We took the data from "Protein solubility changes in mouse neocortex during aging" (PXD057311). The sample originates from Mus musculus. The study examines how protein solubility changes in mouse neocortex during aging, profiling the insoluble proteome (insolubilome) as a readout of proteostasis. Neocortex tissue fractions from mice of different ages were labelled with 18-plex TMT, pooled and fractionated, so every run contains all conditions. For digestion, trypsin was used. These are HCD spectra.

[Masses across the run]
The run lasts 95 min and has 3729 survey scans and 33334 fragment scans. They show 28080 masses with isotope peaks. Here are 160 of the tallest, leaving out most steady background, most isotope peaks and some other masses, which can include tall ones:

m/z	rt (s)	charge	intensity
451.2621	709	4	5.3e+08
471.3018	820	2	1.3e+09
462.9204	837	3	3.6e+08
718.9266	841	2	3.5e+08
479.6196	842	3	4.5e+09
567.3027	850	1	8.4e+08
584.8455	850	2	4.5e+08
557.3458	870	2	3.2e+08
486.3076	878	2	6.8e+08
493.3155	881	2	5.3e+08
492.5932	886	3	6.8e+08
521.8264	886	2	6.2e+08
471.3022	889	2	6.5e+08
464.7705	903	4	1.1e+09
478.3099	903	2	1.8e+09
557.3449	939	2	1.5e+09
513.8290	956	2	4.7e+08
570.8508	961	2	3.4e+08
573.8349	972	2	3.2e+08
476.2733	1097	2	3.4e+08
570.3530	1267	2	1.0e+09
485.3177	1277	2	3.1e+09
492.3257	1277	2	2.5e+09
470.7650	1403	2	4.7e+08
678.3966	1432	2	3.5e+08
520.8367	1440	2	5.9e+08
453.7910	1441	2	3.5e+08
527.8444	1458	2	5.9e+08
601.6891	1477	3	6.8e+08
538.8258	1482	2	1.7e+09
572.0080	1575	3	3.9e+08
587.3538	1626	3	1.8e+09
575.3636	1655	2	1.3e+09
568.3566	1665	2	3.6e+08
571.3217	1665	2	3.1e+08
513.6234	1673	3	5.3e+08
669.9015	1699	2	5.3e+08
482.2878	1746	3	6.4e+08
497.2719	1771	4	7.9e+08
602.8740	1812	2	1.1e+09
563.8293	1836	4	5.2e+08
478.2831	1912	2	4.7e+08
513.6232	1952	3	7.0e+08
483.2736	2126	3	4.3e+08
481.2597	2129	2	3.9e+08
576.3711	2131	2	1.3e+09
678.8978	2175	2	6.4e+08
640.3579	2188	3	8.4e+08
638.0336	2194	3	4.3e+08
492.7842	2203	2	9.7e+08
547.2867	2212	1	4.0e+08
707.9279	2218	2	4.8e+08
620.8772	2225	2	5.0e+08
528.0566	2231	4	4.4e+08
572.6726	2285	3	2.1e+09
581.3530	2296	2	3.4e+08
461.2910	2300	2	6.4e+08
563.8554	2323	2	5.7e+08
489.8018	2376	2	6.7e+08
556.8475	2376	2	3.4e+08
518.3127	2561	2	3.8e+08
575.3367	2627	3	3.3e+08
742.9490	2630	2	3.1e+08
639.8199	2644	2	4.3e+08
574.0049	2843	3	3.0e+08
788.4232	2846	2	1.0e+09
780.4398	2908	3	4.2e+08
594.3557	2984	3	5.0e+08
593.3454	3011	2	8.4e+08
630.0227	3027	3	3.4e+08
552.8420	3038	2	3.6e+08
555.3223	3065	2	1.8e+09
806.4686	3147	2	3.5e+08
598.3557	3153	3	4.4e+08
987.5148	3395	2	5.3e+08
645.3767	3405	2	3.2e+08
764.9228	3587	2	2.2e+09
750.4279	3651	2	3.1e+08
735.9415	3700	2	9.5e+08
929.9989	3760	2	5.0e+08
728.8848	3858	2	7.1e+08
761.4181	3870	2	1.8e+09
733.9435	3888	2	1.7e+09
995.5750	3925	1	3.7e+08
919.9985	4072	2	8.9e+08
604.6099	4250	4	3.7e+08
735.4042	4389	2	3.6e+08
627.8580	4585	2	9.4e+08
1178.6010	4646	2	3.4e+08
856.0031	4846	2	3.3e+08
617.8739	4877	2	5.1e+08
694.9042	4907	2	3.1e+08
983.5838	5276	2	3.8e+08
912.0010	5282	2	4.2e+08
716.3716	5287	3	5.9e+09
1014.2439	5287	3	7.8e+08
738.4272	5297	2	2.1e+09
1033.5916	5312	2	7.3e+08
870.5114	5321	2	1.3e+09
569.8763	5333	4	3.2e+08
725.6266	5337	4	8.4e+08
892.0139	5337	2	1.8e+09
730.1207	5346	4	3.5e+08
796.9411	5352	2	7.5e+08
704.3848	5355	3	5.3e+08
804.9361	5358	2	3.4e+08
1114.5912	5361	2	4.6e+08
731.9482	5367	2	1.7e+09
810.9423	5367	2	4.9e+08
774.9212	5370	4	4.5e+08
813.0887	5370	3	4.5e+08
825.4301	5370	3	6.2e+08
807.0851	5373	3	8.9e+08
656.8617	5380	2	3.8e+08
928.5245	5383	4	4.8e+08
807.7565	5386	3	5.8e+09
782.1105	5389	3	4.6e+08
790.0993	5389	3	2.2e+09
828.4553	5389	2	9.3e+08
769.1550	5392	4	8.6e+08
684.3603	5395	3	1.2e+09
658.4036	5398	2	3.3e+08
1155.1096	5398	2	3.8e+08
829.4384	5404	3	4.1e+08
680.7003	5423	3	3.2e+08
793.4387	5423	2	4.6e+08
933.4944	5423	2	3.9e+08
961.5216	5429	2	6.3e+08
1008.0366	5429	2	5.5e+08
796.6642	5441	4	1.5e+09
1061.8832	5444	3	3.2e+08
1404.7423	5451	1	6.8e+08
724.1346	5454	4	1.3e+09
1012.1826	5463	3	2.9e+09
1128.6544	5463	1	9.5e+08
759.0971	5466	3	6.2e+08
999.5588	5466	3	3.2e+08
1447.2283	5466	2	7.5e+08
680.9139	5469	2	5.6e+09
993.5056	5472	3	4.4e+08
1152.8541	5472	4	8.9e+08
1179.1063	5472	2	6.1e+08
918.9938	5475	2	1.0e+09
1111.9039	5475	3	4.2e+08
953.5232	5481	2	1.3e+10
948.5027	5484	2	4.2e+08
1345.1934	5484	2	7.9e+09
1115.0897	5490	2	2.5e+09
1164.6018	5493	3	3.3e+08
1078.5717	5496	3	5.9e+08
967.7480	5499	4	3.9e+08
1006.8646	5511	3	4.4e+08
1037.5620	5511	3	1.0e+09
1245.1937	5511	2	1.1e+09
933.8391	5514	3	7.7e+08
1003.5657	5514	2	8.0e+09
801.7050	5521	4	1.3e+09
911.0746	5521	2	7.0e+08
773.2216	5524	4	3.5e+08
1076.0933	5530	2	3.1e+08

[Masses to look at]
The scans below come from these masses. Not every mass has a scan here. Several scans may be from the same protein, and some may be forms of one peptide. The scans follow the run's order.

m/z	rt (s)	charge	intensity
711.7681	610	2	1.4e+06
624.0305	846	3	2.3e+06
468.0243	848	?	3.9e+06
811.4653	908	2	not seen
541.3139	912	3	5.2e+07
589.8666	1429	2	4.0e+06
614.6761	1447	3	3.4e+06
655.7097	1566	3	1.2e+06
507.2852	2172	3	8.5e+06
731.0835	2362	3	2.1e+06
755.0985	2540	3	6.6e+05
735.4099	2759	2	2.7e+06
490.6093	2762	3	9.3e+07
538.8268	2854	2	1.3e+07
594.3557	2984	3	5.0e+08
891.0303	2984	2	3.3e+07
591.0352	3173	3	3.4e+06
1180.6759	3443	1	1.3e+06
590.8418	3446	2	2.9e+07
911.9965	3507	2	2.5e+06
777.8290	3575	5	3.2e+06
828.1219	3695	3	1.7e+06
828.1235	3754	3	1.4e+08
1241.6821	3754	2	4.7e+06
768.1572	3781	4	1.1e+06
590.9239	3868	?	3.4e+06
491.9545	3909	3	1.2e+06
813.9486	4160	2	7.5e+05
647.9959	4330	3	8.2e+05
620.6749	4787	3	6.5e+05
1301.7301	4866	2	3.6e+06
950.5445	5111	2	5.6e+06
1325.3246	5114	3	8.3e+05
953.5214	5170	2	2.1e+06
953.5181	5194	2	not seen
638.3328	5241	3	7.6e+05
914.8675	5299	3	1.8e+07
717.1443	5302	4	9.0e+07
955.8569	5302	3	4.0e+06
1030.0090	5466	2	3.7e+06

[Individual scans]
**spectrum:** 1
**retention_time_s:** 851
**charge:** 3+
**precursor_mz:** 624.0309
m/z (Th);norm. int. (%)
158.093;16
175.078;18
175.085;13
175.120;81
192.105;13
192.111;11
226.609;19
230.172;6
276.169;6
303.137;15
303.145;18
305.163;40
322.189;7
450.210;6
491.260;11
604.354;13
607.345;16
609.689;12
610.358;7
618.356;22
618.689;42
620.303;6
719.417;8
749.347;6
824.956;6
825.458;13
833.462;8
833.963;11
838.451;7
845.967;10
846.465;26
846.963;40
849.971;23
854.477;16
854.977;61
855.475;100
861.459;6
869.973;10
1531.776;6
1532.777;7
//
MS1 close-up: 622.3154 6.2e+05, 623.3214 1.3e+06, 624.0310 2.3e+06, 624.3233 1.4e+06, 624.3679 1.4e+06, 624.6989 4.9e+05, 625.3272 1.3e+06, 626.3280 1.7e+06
Peak identities: y_1-NH3 = 158.093, y_1 = 175.120, y_2 = 276.169, y_4 = 491.260, precursor-NH3+++ = 618.356, precursor-NH3+++ 13C = 618.689, y_5 = 620.303, y_6 = 749.347
Best hit: [TMTpro]-EK[TMTpro]VREETNTR, probability 0.90

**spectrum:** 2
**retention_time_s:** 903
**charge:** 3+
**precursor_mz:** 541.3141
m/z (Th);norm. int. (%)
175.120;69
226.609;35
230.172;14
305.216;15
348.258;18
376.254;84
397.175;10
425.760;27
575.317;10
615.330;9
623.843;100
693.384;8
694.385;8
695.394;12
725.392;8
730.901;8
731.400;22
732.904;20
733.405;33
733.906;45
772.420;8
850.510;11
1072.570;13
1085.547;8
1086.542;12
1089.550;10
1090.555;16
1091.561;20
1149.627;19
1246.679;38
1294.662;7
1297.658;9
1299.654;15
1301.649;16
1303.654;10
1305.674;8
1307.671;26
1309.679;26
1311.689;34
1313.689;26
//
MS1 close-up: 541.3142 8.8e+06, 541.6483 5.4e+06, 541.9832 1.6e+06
Peak identities: y_1 = 175.120, intact tag = 305.216, a_1 = 348.258, b_1 = 376.254, int PPSD = 397.175, y_4++ = 425.760, y_7++ = 575.317, y_8-NH3++ = 615.330, y_8++ = 623.843, b_5 = 772.420, y_4 = 850.510, y_7 = 1149.627, y_8 = 1246.679
Best hit: [TMTpro]-APPSDK[TMTpro]QDR, probability 0.99

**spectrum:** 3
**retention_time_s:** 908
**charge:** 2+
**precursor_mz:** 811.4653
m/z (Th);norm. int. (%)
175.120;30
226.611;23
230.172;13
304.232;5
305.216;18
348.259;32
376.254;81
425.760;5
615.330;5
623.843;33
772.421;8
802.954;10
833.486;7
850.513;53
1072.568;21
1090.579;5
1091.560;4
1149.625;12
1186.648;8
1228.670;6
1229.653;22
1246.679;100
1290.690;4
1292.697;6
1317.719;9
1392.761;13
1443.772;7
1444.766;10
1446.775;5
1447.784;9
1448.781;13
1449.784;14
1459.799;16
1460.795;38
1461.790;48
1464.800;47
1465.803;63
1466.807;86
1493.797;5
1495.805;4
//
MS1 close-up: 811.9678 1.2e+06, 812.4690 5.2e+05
Same neutral mass as scan 2, at another charge and at about the same time. The peaks in common include that scan's b_1, b_5, y_1, y_4, y_4++, y_7, y_8 and y_8++.
Peak identities: y_1 = 175.120, intact tag = 305.216, a_1 = 348.259, b_1 = 376.254, y_4++ = 425.760, y_8-NH3++ = 615.330, y_8++ = 623.843, b_5 = 772.421, precursor-NH3++ = 802.954, y_4-NH3 = 833.486, y_4 = 850.513, y_7 = 1149.625, y_8-H2O = 1228.670, y_8-NH3 = 1229.653, y_8 = 1246.679
Best hit: [TMTpro]-APPSDK[TMTpro]QDR, probability 0.98

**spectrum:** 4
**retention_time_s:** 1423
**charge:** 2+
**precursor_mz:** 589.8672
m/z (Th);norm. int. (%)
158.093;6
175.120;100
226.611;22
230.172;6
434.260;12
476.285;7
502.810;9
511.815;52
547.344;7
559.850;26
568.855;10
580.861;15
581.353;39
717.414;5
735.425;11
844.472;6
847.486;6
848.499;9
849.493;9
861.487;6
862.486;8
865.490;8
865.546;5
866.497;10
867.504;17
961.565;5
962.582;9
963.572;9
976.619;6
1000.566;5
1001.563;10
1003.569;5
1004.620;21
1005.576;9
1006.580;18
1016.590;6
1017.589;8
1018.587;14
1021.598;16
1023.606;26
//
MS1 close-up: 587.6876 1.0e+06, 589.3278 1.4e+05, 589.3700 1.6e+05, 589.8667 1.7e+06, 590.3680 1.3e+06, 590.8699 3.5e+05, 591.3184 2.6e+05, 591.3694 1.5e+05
Peak identities: y_1-NH3 = 158.093, y_1 = 175.120, b_1 = 434.260, b_6++ = 502.810, b_2 = 547.344, precursor-H2O++ = 580.861, precursor-NH3++ = 581.353, b_4-H2O = 717.414, b_4 = 735.425, a_6 = 976.619, b_6 = 1004.620
Best hit: [TMTpro]-ELSTLRR, probability 0.85; or [TMTpro]-EISTIRR, probability 0.05
The sequence fits with Ile and with Leu.

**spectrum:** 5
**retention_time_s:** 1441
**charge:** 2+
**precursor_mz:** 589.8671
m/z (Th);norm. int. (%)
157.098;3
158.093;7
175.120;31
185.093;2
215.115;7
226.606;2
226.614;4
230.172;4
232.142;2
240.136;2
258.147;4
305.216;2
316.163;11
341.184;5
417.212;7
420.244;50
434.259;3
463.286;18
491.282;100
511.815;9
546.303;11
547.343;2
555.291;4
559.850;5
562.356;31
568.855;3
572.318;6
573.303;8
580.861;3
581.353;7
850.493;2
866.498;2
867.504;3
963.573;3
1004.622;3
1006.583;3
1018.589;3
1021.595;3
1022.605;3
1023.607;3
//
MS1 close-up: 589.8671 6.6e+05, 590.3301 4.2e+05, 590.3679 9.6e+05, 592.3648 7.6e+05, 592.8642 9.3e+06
Same precursor as scan 4 and at about the same time. Shared peaks include that scan's b_1, b_2, b_6 and y_1.
Peak identities: y_1-NH3 = 158.093, y_1 = 175.120, intact tag = 305.216, b_1 = 434.259, b_2 = 547.343, precursor-H2O++ = 580.861, precursor-NH3++ = 581.353, b_6 = 1004.622
Best hit: [TMTpro]-ELSTLRR, probability 0.55; or [TMTpro]-ELRTLSR, probability 0.20; or [TMTpro]-EITSRLR, probability 0.10
More than one sequence is compatible with the scan.

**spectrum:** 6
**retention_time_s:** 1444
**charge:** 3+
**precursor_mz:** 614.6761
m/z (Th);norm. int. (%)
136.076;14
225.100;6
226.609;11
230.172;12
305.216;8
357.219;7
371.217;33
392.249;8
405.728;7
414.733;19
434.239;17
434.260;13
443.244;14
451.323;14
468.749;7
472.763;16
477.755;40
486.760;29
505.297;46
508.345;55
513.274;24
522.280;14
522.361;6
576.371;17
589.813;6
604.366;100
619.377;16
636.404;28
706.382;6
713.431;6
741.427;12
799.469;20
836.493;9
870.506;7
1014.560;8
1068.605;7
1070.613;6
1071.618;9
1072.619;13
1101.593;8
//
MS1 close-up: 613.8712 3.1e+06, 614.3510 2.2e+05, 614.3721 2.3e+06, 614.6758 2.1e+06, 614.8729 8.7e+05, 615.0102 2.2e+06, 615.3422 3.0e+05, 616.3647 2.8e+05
Peak identities: immonium Y = 136.076, int HS = 225.100, intact tag = 305.216, b_4++ = 371.217, b_5-H2O++ = 405.728, b_5++ = 414.733, b_6-H2O++ = 434.239, b_1 = 434.260, b_6++ = 443.244, y_1 = 451.323, b_7-H2O++ = 477.755, b_7++ = 486.760, b_2 = 505.297, y_2 = 508.345, b_8-H2O++ = 513.274, b_8++ = 522.280, a_3 = 576.371, b_3 = 604.366, y_3-NH3 = 619.377, y_3 = 636.404, a_4 = 713.431, b_4 = 741.427, y_4 = 799.469, y_5 = 870.506, y_7 = 1014.560, y_8 = 1101.593
Best hit: [TMTpro]-EAVHSGSAYQGK[TMTpro], probability 0.99

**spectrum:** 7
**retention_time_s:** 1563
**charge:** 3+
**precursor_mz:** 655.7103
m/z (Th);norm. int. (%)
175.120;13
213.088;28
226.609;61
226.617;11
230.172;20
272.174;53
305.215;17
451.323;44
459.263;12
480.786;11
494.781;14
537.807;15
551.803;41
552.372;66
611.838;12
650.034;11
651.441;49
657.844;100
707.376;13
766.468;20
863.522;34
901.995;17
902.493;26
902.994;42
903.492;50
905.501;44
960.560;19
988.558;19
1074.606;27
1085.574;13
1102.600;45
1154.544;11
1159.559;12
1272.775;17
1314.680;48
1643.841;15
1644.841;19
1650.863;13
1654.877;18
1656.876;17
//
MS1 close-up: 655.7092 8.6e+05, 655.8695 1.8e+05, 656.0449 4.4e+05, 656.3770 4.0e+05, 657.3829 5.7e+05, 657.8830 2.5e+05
Peak identities: int PD = 213.088, intact tag = 305.215, y_1 = 451.323, b_6++ = 459.263, b_7++ = 494.781, b_8++ = 551.803, y_2 = 552.372, precursor-NH3+++ = 650.034, y_3 = 651.441, b_10++ = 657.844, b_11++ = 707.376, y_4 = 766.468, y_5 = 863.522, a_7 = 960.560, b_7 = 988.558, a_8 = 1074.606, b_8-NH3 = 1085.574, b_8 = 1102.600, b_10 = 1314.680
Best hit: [TMTpro]-NRPSSAANPDVTK[TMTpro], probability 0.99

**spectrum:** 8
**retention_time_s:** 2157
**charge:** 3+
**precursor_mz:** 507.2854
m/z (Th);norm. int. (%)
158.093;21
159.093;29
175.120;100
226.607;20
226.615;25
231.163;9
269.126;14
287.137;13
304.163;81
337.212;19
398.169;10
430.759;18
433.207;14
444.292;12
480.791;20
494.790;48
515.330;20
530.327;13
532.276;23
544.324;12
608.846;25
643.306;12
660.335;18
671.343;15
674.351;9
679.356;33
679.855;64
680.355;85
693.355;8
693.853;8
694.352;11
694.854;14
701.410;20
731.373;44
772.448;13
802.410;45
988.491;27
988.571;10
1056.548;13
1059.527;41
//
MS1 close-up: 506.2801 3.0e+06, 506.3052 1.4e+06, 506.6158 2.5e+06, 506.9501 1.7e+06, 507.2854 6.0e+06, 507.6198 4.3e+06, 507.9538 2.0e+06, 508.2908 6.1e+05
Peak identities: y_1-NH3 = 158.093, immonium W = 159.093, y_1 = 175.120, b_1++ = 231.163, y_2-NH3 = 287.137, y_2 = 304.163, b_5++ = 430.759, y_3 = 433.207, b_6++ = 494.790, b_2-NH3 = 515.330, y_4 = 532.276, b_7++ = 544.324, b_8++ = 608.846, y_5-NH3 = 643.306, y_5 = 660.335, b_3-NH3 = 701.410, y_6 = 731.373, b_4-NH3 = 772.448, y_7 = 802.410, y_8 = 988.491, b_6 = 988.571, y_9 = 1059.527
Best hit: [TMTpro]-RAWAAQVEER, probability 0.99

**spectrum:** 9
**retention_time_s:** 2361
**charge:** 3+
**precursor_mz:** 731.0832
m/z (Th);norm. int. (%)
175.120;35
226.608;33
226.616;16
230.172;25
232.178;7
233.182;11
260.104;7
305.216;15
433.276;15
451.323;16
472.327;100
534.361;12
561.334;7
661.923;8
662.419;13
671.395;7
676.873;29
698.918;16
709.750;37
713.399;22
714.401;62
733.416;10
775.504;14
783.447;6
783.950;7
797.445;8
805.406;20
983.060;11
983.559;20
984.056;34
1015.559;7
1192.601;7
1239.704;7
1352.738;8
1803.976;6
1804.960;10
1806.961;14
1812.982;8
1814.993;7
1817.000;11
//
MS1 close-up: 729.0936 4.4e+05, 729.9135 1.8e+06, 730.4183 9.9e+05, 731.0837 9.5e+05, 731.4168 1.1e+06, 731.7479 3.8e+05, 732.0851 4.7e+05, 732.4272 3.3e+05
Peak identities: intact tag = 305.216, b_1 = 433.276, y_1 = 451.323, y_2-CH4SO = 534.361, b_2 = 561.334, y_3-CH4SO = 662.419, b_6++ = 676.873, precursor-CH4SO+++ = 709.750, b_7++ = 733.416, y_4-CH4SO = 775.504, b_8++ = 797.445, b_4 = 805.406, b_6 = 1352.738
Best hit: [TMTpro]-QQEDK[TMTpro]DIQM[Oxidation]K[TMTpro], probability 0.99

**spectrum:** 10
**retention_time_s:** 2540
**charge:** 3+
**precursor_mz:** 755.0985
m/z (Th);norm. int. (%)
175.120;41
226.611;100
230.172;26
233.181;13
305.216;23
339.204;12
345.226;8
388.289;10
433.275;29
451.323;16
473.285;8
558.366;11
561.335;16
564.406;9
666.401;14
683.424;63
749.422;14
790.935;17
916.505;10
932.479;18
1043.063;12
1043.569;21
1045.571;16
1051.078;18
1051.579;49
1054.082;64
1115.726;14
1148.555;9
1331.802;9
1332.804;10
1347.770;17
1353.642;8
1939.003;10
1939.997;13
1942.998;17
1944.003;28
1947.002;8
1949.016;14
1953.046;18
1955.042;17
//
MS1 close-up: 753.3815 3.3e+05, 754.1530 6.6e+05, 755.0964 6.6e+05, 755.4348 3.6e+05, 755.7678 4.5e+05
Peak identities: y_1 = 175.120, intact tag = 305.216, int PLQ = 339.204, y_3 = 345.226, b_1 = 433.275, y_4 = 473.285, y_7++ = 558.366, b_2 = 561.335, y_9++ = 666.401, y_6 = 683.424, precursor-NH3+++ = 749.422, b_8++ = 790.935, b_5 = 932.479, y_7 = 1115.726, b_7 = 1148.555, y_9 = 1331.802, y_9 13C = 1332.804
Best hit: [TMTpro]-QQNQESEK[TMTpro]PLQVAR, probability 0.99

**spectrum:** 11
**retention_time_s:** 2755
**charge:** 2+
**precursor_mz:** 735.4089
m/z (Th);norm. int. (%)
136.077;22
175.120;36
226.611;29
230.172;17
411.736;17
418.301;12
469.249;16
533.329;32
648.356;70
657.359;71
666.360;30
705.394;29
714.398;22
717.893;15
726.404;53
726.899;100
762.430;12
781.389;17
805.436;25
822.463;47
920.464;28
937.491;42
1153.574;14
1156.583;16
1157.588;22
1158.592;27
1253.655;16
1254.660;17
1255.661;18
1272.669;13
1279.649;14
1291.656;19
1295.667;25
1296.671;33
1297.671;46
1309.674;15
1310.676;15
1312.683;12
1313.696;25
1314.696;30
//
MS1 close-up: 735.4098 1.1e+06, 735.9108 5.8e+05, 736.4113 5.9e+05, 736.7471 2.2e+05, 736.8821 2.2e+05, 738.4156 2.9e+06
Peak identities: immonium Y = 136.077, y_1 = 175.120, y_6++ = 411.736, b_1 = 418.301, y_7++ = 469.249, b_2 = 533.329, b_3 = 648.356, precursor-H2O++ = 726.404, precursor-NH3++ = 726.899, y_6-NH3 = 805.436, y_6 = 822.463, y_7-NH3 = 920.464, y_7 = 937.491
Best hit: [TMTpro]-LDDSYRLQR, probability 0.98

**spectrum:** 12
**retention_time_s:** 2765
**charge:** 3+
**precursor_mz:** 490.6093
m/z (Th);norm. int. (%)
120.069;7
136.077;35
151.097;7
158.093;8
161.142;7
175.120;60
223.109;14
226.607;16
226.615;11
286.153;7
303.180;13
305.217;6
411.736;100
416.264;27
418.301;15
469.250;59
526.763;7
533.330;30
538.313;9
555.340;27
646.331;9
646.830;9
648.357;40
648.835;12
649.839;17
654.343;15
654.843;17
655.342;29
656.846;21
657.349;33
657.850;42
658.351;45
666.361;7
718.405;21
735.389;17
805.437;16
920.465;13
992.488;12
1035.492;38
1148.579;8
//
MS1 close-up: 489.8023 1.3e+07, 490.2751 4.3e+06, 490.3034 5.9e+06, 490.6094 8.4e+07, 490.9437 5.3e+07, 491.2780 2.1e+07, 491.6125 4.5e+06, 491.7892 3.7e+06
The same neutral mass as scan 11, in a different charge state and at about the same time. Shared peaks include that scan's b_1, b_2, b_3, y_1, y_6++ and y_7++.
Peak identities: immonium Y = 136.077, y_1-NH3 = 158.093, y_1 = 175.120, y_2-NH3 = 286.153, y_2 = 303.180, intact tag = 305.217, y_6++ = 411.736, y_3 = 416.264, b_1 = 418.301, y_7++ = 469.250, y_8++ = 526.763, b_2 = 533.330, y_4-NH3 = 555.340, b_3 = 648.357, y_5-NH3 = 718.405, b_4 = 735.389, y_6-NH3 = 805.437, y_7-NH3 = 920.465, y_8-NH3 = 1035.492
Best hit: [TMTpro]-LDDSYRLQR, probability 0.99

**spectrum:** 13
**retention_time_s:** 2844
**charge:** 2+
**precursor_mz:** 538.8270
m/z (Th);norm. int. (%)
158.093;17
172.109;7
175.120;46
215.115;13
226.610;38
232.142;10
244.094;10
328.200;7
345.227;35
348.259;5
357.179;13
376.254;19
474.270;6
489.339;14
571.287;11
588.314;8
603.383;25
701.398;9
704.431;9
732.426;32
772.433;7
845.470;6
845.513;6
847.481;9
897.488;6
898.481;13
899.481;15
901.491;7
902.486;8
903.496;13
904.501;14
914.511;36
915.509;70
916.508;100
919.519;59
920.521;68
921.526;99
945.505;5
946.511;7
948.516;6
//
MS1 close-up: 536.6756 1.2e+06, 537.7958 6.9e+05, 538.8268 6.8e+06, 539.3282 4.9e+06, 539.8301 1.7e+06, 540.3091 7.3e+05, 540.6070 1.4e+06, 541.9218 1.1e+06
Peak identities: y_1-NH3 = 158.093, y_1 = 175.120, y_2-NH3 = 215.115, y_2 = 232.142, y_3-NH3 = 328.200, y_3 = 345.227, a_1 = 348.259, int LNE = 357.179, b_1 = 376.254, y_4 = 474.270, b_2 = 489.339, y_5-NH3 = 571.287, y_5 = 588.314, b_3 = 603.383, y_6 = 701.398, a_4 = 704.431, b_4 = 732.426, b_5 = 845.513
Best hit: [TMTpro]-ALNELGR, probability 0.99

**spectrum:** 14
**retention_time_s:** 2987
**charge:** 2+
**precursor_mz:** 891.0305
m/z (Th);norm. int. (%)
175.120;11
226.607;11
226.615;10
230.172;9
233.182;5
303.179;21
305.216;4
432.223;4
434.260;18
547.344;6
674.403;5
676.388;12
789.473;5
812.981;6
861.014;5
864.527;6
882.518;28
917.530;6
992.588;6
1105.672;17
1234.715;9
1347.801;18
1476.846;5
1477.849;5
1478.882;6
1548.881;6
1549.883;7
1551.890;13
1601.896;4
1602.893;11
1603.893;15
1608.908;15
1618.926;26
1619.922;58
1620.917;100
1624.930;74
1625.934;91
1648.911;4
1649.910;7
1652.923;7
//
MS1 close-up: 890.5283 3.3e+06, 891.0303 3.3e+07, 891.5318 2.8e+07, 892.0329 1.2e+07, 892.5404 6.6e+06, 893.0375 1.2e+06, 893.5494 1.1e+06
Peak identities: y_1 = 175.120, y_2 = 303.179, intact tag = 305.216, y_3 = 432.223, b_1 = 434.260, b_2 = 547.344, y_8++ = 674.403, b_3 = 676.388, b_4 = 789.473, y_4 = 864.527, precursor-NH3++ = 882.518, b_5 = 917.530, y_5 = 992.588, y_6 = 1105.672, y_7 = 1234.715, y_8 = 1347.801, b_7 = 1478.882
Best hit: [TMTpro]-ELELQK[TMTpro]EQR, probability 0.99

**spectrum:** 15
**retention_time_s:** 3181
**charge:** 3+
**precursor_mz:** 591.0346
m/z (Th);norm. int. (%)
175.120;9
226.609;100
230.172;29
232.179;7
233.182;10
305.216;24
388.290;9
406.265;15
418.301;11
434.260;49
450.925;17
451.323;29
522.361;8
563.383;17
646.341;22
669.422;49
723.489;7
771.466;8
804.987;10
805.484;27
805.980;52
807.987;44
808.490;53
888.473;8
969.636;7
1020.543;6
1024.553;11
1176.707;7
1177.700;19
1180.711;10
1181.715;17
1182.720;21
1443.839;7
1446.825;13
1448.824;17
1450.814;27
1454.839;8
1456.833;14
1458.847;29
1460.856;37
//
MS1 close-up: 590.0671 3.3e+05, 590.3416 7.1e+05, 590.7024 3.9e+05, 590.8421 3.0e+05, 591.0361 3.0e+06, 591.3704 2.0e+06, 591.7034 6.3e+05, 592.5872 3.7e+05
Peak identities: intact tag = 305.216, a_1 = 406.265, b_1 = 434.260, y_1 = 451.323, y_4++ = 563.383, b_3 = 646.341, y_6++ = 669.422, b_5 = 888.473
Best hit: [TMTpro]-EPDLEK[TMTpro]K[TMTpro], probability 0.95

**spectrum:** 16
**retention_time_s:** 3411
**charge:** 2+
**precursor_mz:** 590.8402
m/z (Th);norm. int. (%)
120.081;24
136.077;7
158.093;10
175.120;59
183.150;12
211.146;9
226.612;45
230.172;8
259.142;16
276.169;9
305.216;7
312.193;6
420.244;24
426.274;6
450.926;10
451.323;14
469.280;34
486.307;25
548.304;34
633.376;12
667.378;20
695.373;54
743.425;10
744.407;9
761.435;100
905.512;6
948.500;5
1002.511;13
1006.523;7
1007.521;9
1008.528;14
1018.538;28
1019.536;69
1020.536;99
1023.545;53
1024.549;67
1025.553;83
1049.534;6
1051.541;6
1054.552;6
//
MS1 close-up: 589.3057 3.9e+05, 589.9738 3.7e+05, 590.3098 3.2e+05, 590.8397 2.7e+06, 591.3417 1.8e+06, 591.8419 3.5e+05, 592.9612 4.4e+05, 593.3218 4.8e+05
Peak identities: immonium F = 120.081, y_1-NH3 = 158.093, y_1 = 175.120, int PL-CO = 183.150, int PL = 211.146, y_2-NH3 = 259.142, y_2 = 276.169, intact tag = 305.216, int PLT = 312.193, b_1 = 420.244, y_4-NH3 = 469.280, y_4 = 486.307, b_2 = 548.304, y_5 = 633.376, a_3 = 667.378, b_3 = 695.373, y_6-H2O = 743.425, y_6-NH3 = 744.407, y_6 = 761.435, b_5 = 905.512
Best hit: [TMTpro]-DQFPLTR, probability 0.99

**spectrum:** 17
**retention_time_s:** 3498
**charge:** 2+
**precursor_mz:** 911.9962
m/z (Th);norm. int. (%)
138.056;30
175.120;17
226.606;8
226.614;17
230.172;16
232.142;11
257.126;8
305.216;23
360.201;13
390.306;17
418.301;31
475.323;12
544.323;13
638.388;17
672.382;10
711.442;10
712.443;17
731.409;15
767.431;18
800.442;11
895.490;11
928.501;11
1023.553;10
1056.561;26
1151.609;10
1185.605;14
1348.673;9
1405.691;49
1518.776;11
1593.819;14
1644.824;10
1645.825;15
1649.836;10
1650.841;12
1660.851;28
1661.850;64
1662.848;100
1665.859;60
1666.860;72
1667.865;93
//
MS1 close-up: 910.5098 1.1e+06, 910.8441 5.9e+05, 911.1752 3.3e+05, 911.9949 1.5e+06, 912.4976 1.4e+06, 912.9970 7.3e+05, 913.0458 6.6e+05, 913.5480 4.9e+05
Peak identities: y_1 = 175.120, y_2 = 232.142, intact tag = 305.216, y_3 = 360.201, a_1 = 390.306, b_1 = 418.301, b_2 = 475.323, y_5 = 544.323, b_3 = 638.388, y_6 = 672.382, b_4 = 767.431, y_7 = 800.442, b_5 = 895.490, y_8 = 928.501, b_6 = 1023.553, y_9 = 1056.561, b_7 = 1151.609, y_10 = 1185.605, y_11 = 1348.673, y_12 = 1405.691
Best hit: [TMTpro]-LGYEQQQQALQGR, probability 0.99

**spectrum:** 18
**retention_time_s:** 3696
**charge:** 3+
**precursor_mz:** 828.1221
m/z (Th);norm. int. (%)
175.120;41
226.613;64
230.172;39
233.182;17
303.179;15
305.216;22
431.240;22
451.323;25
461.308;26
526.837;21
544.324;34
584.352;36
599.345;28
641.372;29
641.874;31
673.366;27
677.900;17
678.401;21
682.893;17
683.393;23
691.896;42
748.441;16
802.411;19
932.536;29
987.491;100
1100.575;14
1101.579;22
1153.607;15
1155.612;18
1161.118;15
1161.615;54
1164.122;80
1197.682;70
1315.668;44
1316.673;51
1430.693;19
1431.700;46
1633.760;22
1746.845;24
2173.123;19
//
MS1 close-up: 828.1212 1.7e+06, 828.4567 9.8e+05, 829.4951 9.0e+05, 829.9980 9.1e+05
Peak identities: y_1 = 175.120, y_2 = 303.179, intact tag = 305.216, y_3 = 431.240, b_4++ = 526.837, y_4 = 544.324, b_5++ = 584.352, b_6++ = 641.372, b_6++ 13C = 641.874, y_5 = 673.366, b_7-H2O++ = 682.893, b_7-H2O++ 13C = 683.393, b_7++ = 691.896, b_8++ = 748.441, y_6 = 802.411, y_8 = 987.491, y_9 = 1100.575, y_11 = 1315.668, y_11 13C = 1316.673, y_12 = 1430.693
Best hit: [TMTpro]-K[TMTpro]LSDDNTIGQEEIQQR, probability 0.99

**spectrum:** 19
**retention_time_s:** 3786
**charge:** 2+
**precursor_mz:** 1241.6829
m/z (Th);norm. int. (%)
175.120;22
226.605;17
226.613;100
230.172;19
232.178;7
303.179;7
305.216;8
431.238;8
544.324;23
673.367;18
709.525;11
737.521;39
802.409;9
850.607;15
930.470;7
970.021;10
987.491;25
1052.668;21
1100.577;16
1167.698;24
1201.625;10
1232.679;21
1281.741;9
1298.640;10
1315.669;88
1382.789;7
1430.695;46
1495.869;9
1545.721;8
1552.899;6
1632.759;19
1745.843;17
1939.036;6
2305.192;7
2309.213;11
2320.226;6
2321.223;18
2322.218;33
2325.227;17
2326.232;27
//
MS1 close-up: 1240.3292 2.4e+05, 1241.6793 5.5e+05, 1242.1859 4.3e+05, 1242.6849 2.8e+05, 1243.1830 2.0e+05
The same neutral mass as scan 18, at another charge. The peaks in common include that scan's y_3, y_4, y_5, y_6, y_8, y_9, y_11 and y_12.
Peak identities: y_1 = 175.120, y_2 = 303.179, intact tag = 305.216, y_3 = 431.238, y_4 = 544.324, y_5 = 673.367, a_1 = 709.525, b_1 = 737.521, y_6 = 802.409, b_2 = 850.607, y_7 = 930.470, b_12++ = 970.021, y_8 = 987.491, b_4 = 1052.668, y_9 = 1100.577, b_5 = 1167.698, y_10 = 1201.625, precursor-H2O++ = 1232.679, b_6 = 1281.741, y_11-NH3 = 1298.640, y_11 = 1315.669, b_7 = 1382.789, y_12 = 1430.695, b_8 = 1495.869, y_13 = 1545.721, b_9 = 1552.899, y_14 = 1632.759, y_15 = 1745.843, b_12 = 1939.036
Best hit: [TMTpro]-K[TMTpro]LSDDNTIGQEEIQQR, probability 0.99

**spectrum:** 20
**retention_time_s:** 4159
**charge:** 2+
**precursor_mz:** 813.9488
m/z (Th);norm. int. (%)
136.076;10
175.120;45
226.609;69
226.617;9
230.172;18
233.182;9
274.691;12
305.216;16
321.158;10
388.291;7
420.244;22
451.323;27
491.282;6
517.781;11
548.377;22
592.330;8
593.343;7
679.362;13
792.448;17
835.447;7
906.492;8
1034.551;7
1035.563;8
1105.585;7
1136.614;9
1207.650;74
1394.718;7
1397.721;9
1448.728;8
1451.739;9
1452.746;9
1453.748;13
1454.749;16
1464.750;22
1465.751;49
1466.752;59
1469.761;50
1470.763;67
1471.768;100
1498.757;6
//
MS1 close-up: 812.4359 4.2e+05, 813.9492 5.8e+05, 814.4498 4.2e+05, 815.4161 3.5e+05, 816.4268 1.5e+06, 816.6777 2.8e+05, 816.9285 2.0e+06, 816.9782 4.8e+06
Peak identities: immonium Y = 136.076, y_1 = 175.120, intact tag = 305.216, y_2-NH3 = 321.158, b_1 = 420.244, b_2 = 491.282, b_3 = 592.330, y_5 = 593.343, b_4 = 679.362, b_5 = 792.448, y_7 = 835.447, b_6 = 906.492, b_7 = 1034.551, y_9 = 1035.563, b_8 = 1105.585, y_10 = 1136.614, y_11 = 1207.650
Best hit: [TMTpro]-DATSLNQAALYR, probability 0.99

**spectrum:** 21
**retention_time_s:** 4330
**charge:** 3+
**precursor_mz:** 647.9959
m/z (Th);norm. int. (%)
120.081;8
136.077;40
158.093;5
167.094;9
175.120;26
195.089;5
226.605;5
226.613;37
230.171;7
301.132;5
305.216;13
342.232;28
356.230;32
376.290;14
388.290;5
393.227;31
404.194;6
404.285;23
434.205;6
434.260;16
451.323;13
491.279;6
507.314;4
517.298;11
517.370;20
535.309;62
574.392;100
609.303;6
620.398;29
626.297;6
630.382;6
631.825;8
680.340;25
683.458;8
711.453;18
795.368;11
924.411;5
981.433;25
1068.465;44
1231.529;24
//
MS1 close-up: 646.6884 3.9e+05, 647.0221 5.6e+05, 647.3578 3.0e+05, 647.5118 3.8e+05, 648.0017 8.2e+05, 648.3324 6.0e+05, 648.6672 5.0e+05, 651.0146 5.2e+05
Peak identities: immonium F = 120.081, immonium Y = 136.077, y_1-NH3 = 158.093, int GH-CO = 167.094, y_1 = 175.120, int GH = 195.089, int HY = 301.132, intact tag = 305.216, b_4++ = 356.230, a_1 = 376.290, y_3 = 393.227, b_1 = 404.285, b_2 = 517.370, b_3 = 574.392, y_5 = 609.303, b_9++ = 631.825, y_6 = 680.340, a_4 = 683.458, b_4 = 711.453, y_7 = 795.368, y_8 = 924.411, y_9 = 981.433, y_10 = 1068.465, y_11 = 1231.529
Best hit: [TMTpro]-VIGHYSGEDATDAFR, probability 0.99

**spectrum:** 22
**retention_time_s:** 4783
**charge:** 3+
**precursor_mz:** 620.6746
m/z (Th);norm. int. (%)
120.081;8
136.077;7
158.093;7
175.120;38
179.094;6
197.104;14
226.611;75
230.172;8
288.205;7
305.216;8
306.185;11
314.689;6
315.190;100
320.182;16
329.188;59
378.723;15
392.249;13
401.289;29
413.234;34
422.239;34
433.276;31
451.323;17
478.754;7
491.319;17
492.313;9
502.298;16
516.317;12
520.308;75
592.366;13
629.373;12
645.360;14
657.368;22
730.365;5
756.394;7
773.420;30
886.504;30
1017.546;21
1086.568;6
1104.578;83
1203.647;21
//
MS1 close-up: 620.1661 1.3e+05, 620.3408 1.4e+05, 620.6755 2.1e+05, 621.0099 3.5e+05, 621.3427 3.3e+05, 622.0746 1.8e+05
Peak identities: y_1-NH3 = 158.093, y_1 = 175.120, y_2 = 288.205, intact tag = 305.216, b_3-H2O++ = 320.182, b_3++ = 329.188, b_4++ = 378.723, y_3 = 401.289, b_5-H2O++ = 413.234, b_5++ = 422.239, b_1 = 433.276, b_6-H2O++ = 478.754, a_2 = 492.313, b_2-H2O = 502.298, y_4 = 516.317, b_2 = 520.308, a_3 = 629.373, y_5 = 645.360, b_3 = 657.368, b_10++ = 730.365, y_6-NH3 = 756.394, y_6 = 773.420, y_7 = 886.504, y_8 = 1017.546, y_9-H2O = 1086.568, y_9 = 1104.578, y_10 = 1203.647
Best hit: [TMTpro]-QSHVSMLQEDLLR, probability 0.99

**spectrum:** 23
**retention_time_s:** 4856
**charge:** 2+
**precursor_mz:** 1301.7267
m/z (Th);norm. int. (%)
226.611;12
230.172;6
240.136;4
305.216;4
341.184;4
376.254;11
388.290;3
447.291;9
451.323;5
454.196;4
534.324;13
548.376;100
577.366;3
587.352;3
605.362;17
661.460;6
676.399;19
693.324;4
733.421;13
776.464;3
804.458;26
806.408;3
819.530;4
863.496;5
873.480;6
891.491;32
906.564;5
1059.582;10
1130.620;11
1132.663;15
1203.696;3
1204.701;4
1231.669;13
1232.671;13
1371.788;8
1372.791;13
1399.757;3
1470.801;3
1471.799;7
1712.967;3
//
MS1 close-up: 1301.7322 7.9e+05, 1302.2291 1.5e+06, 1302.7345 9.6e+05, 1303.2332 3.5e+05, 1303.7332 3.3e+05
Peak identities: int PAA = 240.136, intact tag = 305.216, int PAAT = 341.184, b_1 = 376.254, b_2 = 447.291, y_1 = 451.323, b_3 = 534.324, y_2 = 548.376, a_4 = 577.366, b_4-H2O = 587.352, b_4 = 605.362, y_3 = 661.460, b_5 = 676.399, b_6 = 733.421, a_7 = 776.464, b_7 = 804.458, y_5 = 819.530, a_8 = 863.496, b_8-H2O = 873.480, b_8 = 891.491, y_6 = 906.564, b_10 = 1059.582, b_11 = 1130.620, y_8 = 1132.663, y_9 = 1203.696, y_9 13C = 1204.701, b_12 = 1231.669, b_12 13C = 1232.671, y_11 = 1371.788, y_11 13C = 1372.791, b_14 = 1399.757, b_15 = 1470.801
Best hit: [TMTpro]-AASAAGASPAATPAAPESGTIPK[TMTpro], probability 0.99

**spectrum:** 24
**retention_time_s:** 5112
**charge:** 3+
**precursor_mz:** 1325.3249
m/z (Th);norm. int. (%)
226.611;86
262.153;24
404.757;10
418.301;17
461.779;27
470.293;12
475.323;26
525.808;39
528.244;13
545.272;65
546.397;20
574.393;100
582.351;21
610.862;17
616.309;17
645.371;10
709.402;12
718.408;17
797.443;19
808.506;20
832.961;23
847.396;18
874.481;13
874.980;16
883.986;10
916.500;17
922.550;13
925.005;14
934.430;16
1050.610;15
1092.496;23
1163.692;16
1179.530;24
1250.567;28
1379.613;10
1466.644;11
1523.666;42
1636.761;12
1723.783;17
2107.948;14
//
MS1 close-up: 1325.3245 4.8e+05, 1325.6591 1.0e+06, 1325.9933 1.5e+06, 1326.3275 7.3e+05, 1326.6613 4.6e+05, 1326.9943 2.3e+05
Peak identities: y_2 = 262.153, b_5++ = 404.757, b_1 = 418.301, b_6++ = 461.779, b_2 = 475.323, b_7++ = 525.808, y_5-NH3 = 528.244, y_5 = 545.272, a_3 = 546.397, b_3 = 574.393, b_8++ = 582.351, b_9++ = 610.862, y_6 = 616.309, b_10-H2O++ = 645.371, b_11-H2O++ = 709.402, b_11++ = 718.408, b_13++ = 797.443, b_5 = 808.506, b_14++ = 832.961, y_9 = 847.396, b_15-H2O++ = 874.481, b_15-NH3++ = 874.980, b_6 = 922.550, b_16-H2O++ = 925.005, y_10 = 934.430, b_7 = 1050.610, y_12 = 1092.496, b_8 = 1163.692, y_13 = 1179.530, y_14 = 1250.567, y_15 = 1379.613, y_16 = 1466.644, y_17 = 1523.666, y_18 = 1636.761, y_19 = 1723.783, y_23 = 2107.948
Best hit: [TMTpro]-LGVPHNQLGSQTGATTPSAESLGSEASGTSGSSAPGESR, probability 0.99

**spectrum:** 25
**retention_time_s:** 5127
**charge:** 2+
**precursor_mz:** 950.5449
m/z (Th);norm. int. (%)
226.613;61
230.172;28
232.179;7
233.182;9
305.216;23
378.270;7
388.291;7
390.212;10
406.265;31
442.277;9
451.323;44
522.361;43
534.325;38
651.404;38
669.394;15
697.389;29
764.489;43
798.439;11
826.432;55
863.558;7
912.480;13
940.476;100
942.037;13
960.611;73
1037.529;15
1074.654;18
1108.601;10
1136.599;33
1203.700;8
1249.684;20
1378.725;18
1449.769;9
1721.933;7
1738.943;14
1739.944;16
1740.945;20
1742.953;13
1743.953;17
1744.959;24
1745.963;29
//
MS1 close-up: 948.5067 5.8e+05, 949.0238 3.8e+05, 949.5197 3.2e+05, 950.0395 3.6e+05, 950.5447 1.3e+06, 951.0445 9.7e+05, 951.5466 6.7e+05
Peak identities: intact tag = 305.216, a_1 = 378.270, b_1 = 406.265, y_1 = 451.323, y_2 = 522.361, b_2 = 534.325, y_3 = 651.404, a_3 = 669.394, b_3 = 697.389, y_4 = 764.489, a_4 = 798.439, b_4 = 826.432, y_5 = 863.558, a_5 = 912.480, b_5 = 940.476, precursor-NH3++ = 942.037, y_6 = 960.611, b_6 = 1037.529, y_7 = 1074.654, a_7 = 1108.601, b_7 = 1136.599, y_8 = 1203.700, b_8 = 1249.684, b_9 = 1378.725, b_10 = 1449.769
Best hit: [TMTpro]-TQYENPVLEAK[TMTpro], probability 0.99

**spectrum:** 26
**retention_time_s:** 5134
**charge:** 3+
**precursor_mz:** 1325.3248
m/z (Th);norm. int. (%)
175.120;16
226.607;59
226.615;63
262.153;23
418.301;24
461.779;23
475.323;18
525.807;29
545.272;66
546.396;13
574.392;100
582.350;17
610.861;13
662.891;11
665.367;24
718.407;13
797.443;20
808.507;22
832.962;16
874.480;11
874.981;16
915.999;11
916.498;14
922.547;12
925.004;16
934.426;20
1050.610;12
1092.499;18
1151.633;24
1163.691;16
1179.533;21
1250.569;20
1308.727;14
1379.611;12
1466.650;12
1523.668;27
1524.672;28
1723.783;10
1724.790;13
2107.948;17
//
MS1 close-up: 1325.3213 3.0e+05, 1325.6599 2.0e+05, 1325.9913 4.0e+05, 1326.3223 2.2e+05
The same precursor as scan 24 and at about the same time. Shared peaks include that scan's y_12, y_13, y_14, y_15, y_16, y_17, y_19 and y_23.
Peak identities: y_1 = 175.120, y_2 = 262.153, b_1 = 418.301, b_6++ = 461.779, b_2 = 475.323, b_7++ = 525.807, y_5 = 545.272, a_3 = 546.396, b_3 = 574.392, b_8++ = 582.350, b_9++ = 610.861, b_11++ = 718.407, b_13++ = 797.443, b_5 = 808.507, b_14++ = 832.962, b_15-H2O++ = 874.480, b_15-H2O++ 13C = 874.981, b_6 = 922.547, b_16-H2O++ = 925.004, y_10 = 934.426, b_7 = 1050.610, y_12 = 1092.499, b_8 = 1163.691, y_13 = 1179.533, y_14 = 1250.569, y_15 = 1379.611, y_16 = 1466.650, y_17 = 1523.668, y_17 13C = 1524.672, y_19 = 1723.783, y_19 13C = 1724.790, y_23 = 2107.948
Best hit: [TMTpro]-LGVPHNQLGSQTGATTPSAESLGSEASGTSGSSAPGESR, probability 0.99

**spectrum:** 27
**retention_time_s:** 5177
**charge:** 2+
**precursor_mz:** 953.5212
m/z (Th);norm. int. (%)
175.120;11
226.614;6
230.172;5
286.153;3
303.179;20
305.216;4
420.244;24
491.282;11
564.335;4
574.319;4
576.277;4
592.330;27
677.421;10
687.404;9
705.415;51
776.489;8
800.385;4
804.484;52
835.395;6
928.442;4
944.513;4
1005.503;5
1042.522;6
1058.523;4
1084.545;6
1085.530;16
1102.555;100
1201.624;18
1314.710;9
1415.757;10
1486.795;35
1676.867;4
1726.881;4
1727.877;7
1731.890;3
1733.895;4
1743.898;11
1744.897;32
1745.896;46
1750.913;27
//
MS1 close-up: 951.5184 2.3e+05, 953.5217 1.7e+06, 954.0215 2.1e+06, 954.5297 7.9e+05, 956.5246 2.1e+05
Peak identities: y_1 = 175.120, y_2-NH3 = 286.153, y_2 = 303.179, intact tag = 305.216, b_1 = 420.244, b_2 = 491.282, a_3 = 564.335, b_3-H2O = 574.319, y_5 = 576.277, b_3 = 592.330, a_4 = 677.421, b_4-H2O = 687.404, b_4 = 705.415, a_5 = 776.489, b_5 = 804.484, y_8 = 835.395, precursor-H2O++ = 944.513, y_10 = 1005.503, y_11-H2O = 1084.545, y_11-NH3 = 1085.530, y_11 = 1102.555, y_12 = 1201.624, y_13 = 1314.710, y_14 = 1415.757, y_15 = 1486.795
Best hit: [TMTpro]-DATLVPGLGTTSGEQR, probability 0.99

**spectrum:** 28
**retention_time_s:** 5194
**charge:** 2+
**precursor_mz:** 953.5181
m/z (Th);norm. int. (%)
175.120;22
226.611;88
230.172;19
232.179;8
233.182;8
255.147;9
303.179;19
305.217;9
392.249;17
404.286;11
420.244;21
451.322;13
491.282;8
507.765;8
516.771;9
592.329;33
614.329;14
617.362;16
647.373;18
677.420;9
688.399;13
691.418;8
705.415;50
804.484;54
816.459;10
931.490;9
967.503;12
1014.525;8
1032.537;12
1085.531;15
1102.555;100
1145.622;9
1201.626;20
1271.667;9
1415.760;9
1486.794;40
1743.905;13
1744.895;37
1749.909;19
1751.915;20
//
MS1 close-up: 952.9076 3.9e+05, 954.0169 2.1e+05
The same precursor as scan 27 and at about the same time. Recurring here: that scan's b_4, b_5, y_1, y_2, y_11, y_12, y_14 and y_15.
Peak identities: y_1 = 175.120, y_2 = 303.179, intact tag = 305.217, a_1 = 392.249, b_1 = 420.244, b_2 = 491.282, b_3 = 592.329, a_4 = 677.420, b_4 = 705.415, b_5 = 804.484, y_11-NH3 = 1085.531, y_11 = 1102.555, y_12 = 1201.626, y_14 = 1415.760, y_15 = 1486.794
Best hit: [TMTpro]-DATLVPGLGTTSGEQR, probability 0.90

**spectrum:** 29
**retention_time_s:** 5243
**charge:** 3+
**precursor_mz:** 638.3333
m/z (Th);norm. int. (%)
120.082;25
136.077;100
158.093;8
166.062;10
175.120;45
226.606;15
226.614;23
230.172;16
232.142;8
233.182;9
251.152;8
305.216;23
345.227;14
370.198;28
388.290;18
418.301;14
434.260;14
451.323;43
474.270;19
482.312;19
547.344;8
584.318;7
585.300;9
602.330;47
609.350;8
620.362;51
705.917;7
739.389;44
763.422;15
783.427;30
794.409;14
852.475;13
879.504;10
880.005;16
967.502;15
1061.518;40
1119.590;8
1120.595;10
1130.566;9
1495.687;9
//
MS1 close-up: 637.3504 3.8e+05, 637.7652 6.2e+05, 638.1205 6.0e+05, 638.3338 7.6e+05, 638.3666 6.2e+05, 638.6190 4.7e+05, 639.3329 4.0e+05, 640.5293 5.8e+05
Peak identities: immonium Y = 136.077, y_1-NH3 = 158.093, y_1 = 175.120, y_2 = 232.142, int IH = 251.152, intact tag = 305.216, y_3 = 345.227, y_6++ = 370.198, b_1 = 418.301, y_4 = 474.270, y_5-H2O = 584.318, y_5-NH3 = 585.300, y_5 = 602.330, b_3 = 620.362, y_6 = 739.389, b_4 = 783.427, y_7 = 852.475, y_8 = 967.502, b_6 = 1061.518, y_9 = 1130.566, y_12 = 1495.687
Best hit: [TMTpro]-LSDYYDIHQEIGR, probability 0.99

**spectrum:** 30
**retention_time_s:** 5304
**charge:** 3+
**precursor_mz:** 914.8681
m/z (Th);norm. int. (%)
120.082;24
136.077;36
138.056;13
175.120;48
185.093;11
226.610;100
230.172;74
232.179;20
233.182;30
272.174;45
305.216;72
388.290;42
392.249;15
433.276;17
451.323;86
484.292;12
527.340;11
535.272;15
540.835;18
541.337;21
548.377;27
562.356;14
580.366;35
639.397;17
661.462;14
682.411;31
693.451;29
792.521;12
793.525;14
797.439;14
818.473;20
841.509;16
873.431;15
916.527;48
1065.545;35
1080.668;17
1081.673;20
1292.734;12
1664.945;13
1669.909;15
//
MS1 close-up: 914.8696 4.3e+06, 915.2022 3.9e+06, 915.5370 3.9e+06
Peak identities: intact tag = 305.216, a_1 = 392.249, y_1 = 451.323, b_3++ = 484.292, b_2 = 535.272, b_4++ = 540.835, b_4++ 13C = 541.337, y_2-H2O = 562.356, y_2 = 580.366, y_3 = 693.451, y_4 = 792.521, b_4 = 1080.668, b_4 13C = 1081.673
Best hit: [TMTpro]-DDK[TMTpro]IPVTEQTSQVIEK[TMTpro], probability 0.90

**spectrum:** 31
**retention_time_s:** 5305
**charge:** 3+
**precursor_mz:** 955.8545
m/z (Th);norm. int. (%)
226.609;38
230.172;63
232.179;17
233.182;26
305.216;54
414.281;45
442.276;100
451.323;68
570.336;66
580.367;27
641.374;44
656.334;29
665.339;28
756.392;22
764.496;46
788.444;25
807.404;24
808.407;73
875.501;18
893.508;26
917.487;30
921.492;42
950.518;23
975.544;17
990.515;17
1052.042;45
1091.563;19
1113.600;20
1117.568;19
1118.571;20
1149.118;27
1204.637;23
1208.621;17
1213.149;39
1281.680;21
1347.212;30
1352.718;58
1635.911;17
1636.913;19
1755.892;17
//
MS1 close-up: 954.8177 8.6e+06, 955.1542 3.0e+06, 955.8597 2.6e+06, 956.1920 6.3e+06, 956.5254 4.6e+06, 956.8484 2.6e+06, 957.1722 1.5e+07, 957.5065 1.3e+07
Peak identities: intact tag = 305.216, a_1 = 414.281, b_1 = 442.276, y_1 = 451.323, b_2 = 570.336, y_2 = 580.367, b_3 = 641.374, y_4 = 764.496, b_4 = 788.444, b_12-NH3++ = 807.404, b_5 = 917.487, b_7 = 1117.568, b_7 13C = 1118.571, y_12 = 1635.911, y_12 13C = 1636.913
Best hit: [TMTpro]-HQAFEAELSANQSRIDALEK[TMTpro], probability 0.99

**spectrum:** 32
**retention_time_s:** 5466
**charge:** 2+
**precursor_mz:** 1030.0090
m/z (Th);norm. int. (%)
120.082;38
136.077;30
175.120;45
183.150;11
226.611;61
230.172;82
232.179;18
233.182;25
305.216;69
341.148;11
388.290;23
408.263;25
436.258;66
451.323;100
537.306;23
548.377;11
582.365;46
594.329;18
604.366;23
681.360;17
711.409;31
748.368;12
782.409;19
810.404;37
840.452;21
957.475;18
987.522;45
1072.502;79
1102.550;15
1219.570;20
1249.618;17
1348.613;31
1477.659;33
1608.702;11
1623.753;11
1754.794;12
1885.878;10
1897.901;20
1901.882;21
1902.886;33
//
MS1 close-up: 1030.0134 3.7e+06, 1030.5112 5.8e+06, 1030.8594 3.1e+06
Peak identities: immonium F = 120.082, intact tag = 305.216, a_1 = 408.263, b_1 = 436.258, y_1 = 451.323, b_2 = 537.306, y_2 = 582.365, b_3 = 594.329, b_4 = 681.360, y_3 = 711.409, a_5 = 782.409, b_5 = 810.404, y_4 = 840.452, b_6 = 957.475, y_5 = 987.522, b_7 = 1072.502, y_6 = 1102.550, b_8 = 1219.570, y_7 = 1249.618, b_9 = 1348.613, b_10 = 1477.659, b_11 = 1608.702, y_11 = 1623.753
Best hit: [TMTpro]-MTGSEFDFEEMK[TMTpro], probability 0.99

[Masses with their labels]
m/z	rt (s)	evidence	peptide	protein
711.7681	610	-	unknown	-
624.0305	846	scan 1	[TMTpro]-EK[TMTpro]VREETNTR	Ccdc177
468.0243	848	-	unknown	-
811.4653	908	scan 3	[TMTpro]-APPSDK[TMTpro]QDR	Hspa4l
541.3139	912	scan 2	[TMTpro]-APPSDK[TMTpro]QDR	Hspa4l
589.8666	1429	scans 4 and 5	[TMTpro]-ELSTLRR	Sptan1 (or a close relative)
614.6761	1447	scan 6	[TMTpro]-EAVHSGSAYQGK[TMTpro]	Unc80
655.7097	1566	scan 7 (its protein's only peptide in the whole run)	[TMTpro]-NRPSSAANPDVTK[TMTpro]	Ccdc181 (rests on one peptide)
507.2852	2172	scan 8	[TMTpro]-RAWAAQVEER	Ccdc177
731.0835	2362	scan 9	[TMTpro]-QQEDK[TMTpro]DIQM[Oxidation]K[TMTpro]	Dab2ip
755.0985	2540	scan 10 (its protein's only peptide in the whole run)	[TMTpro]-QQNQESEK[TMTpro]PLQVAR	Myd88 (rests on one peptide)
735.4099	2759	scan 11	[TMTpro]-LDDSYRLQR	Sptan1
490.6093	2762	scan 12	[TMTpro]-LDDSYRLQR	Sptan1
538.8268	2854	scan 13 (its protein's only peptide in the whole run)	[TMTpro]-ALNELGR	Zc3h7b (rests on one peptide)
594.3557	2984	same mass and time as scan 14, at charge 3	[TMTpro]-ELELQK[TMTpro]EQR	Sptan1
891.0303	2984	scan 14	[TMTpro]-ELELQK[TMTpro]EQR	Sptan1
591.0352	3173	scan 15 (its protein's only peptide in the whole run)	[TMTpro]-EPDLEK[TMTpro]K[TMTpro]	Adcy5 (rests on one peptide)
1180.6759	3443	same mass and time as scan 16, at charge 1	[TMTpro]-DQFPLTR	Speg
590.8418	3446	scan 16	[TMTpro]-DQFPLTR	Speg
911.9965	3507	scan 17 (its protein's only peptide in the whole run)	[TMTpro]-LGYEQQQQALQGR	Rai1 (rests on one peptide)
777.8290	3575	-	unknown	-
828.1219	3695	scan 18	[TMTpro]-K[TMTpro]LSDDNTIGQEEIQQR	Sptan1
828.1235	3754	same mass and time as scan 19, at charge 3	[TMTpro]-K[TMTpro]LSDDNTIGQEEIQQR	Sptan1
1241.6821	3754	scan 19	[TMTpro]-K[TMTpro]LSDDNTIGQEEIQQR	Sptan1
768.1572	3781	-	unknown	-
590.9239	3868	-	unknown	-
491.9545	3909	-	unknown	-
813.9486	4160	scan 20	[TMTpro]-DATSLNQAALYR	Hsd17b4
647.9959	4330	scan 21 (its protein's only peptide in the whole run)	[TMTpro]-VIGHYSGEDATDAFR	Fads2 (rests on one peptide)
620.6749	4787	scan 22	[TMTpro]-QSHVSMLQEDLLR	Unc80
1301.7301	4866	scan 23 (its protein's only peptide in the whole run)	[TMTpro]-AASAAGASPAATPAAPESGTIPK[TMTpro]	Agps (rests on one peptide)
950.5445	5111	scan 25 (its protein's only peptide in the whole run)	[TMTpro]-TQYENPVLEAK[TMTpro]	Magi1 (rests on one peptide)
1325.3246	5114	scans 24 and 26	[TMTpro]-LGVPHNQLGSQTGATTPSAESLGSEASGTSGSSAPGESR	Speg
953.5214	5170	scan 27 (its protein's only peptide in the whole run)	[TMTpro]-DATLVPGLGTTSGEQR	Lmtk3 (rests on one peptide)
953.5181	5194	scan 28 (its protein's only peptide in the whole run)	[TMTpro]-DATLVPGLGTTSGEQR	Lmtk3 (rests on one peptide)
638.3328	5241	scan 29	[TMTpro]-LSDYYDIHQEIGR	Speg
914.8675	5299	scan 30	[TMTpro]-DDK[TMTpro]IPVTEQTSQVIEK[TMTpro]	Lnpk
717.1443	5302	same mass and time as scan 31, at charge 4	[TMTpro]-HQAFEAELSANQSRIDALEK[TMTpro]	Sptan1
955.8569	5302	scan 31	[TMTpro]-HQAFEAELSANQSRIDALEK[TMTpro]	Sptan1
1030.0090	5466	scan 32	[TMTpro]-MTGSEFDFEEMK[TMTpro]	Gdi2

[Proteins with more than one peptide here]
- Scans 1 and 8: 2 peptides of Coiled-coil domain-containing protein 177 (Ccdc177, Q3UHB8). These scans cover residues 392-401 and 679-688 of its 706 residues.
- Scans 4, 11, 12, 14, 18, 19 and 31: 5 peptides of Spectrin alpha chain, non-erythrocytic 1 (Sptan1, P16546). These scans cover residues 31-37, 357-365, 614-633, 1829-1844 and 2190-2198 of its 2472 residues. 1 of the peptides could also come from a close relative. Scan 5 may belong here too.
- Scans 6 and 22: 2 peptides of Protein unc-80 homolog (Unc80, Q8BLN6). These scans cover residues 2185-2197 and 2975-2986 of its 3326 residues.
- Scans 16, 24, 26 and 29: 3 peptides of Striated muscle-specific serine/threonine-protein kinase (Speg, Q62407). These scans cover residues 599-605, 1602-1614 and 2507-2545 of its 3262 residues.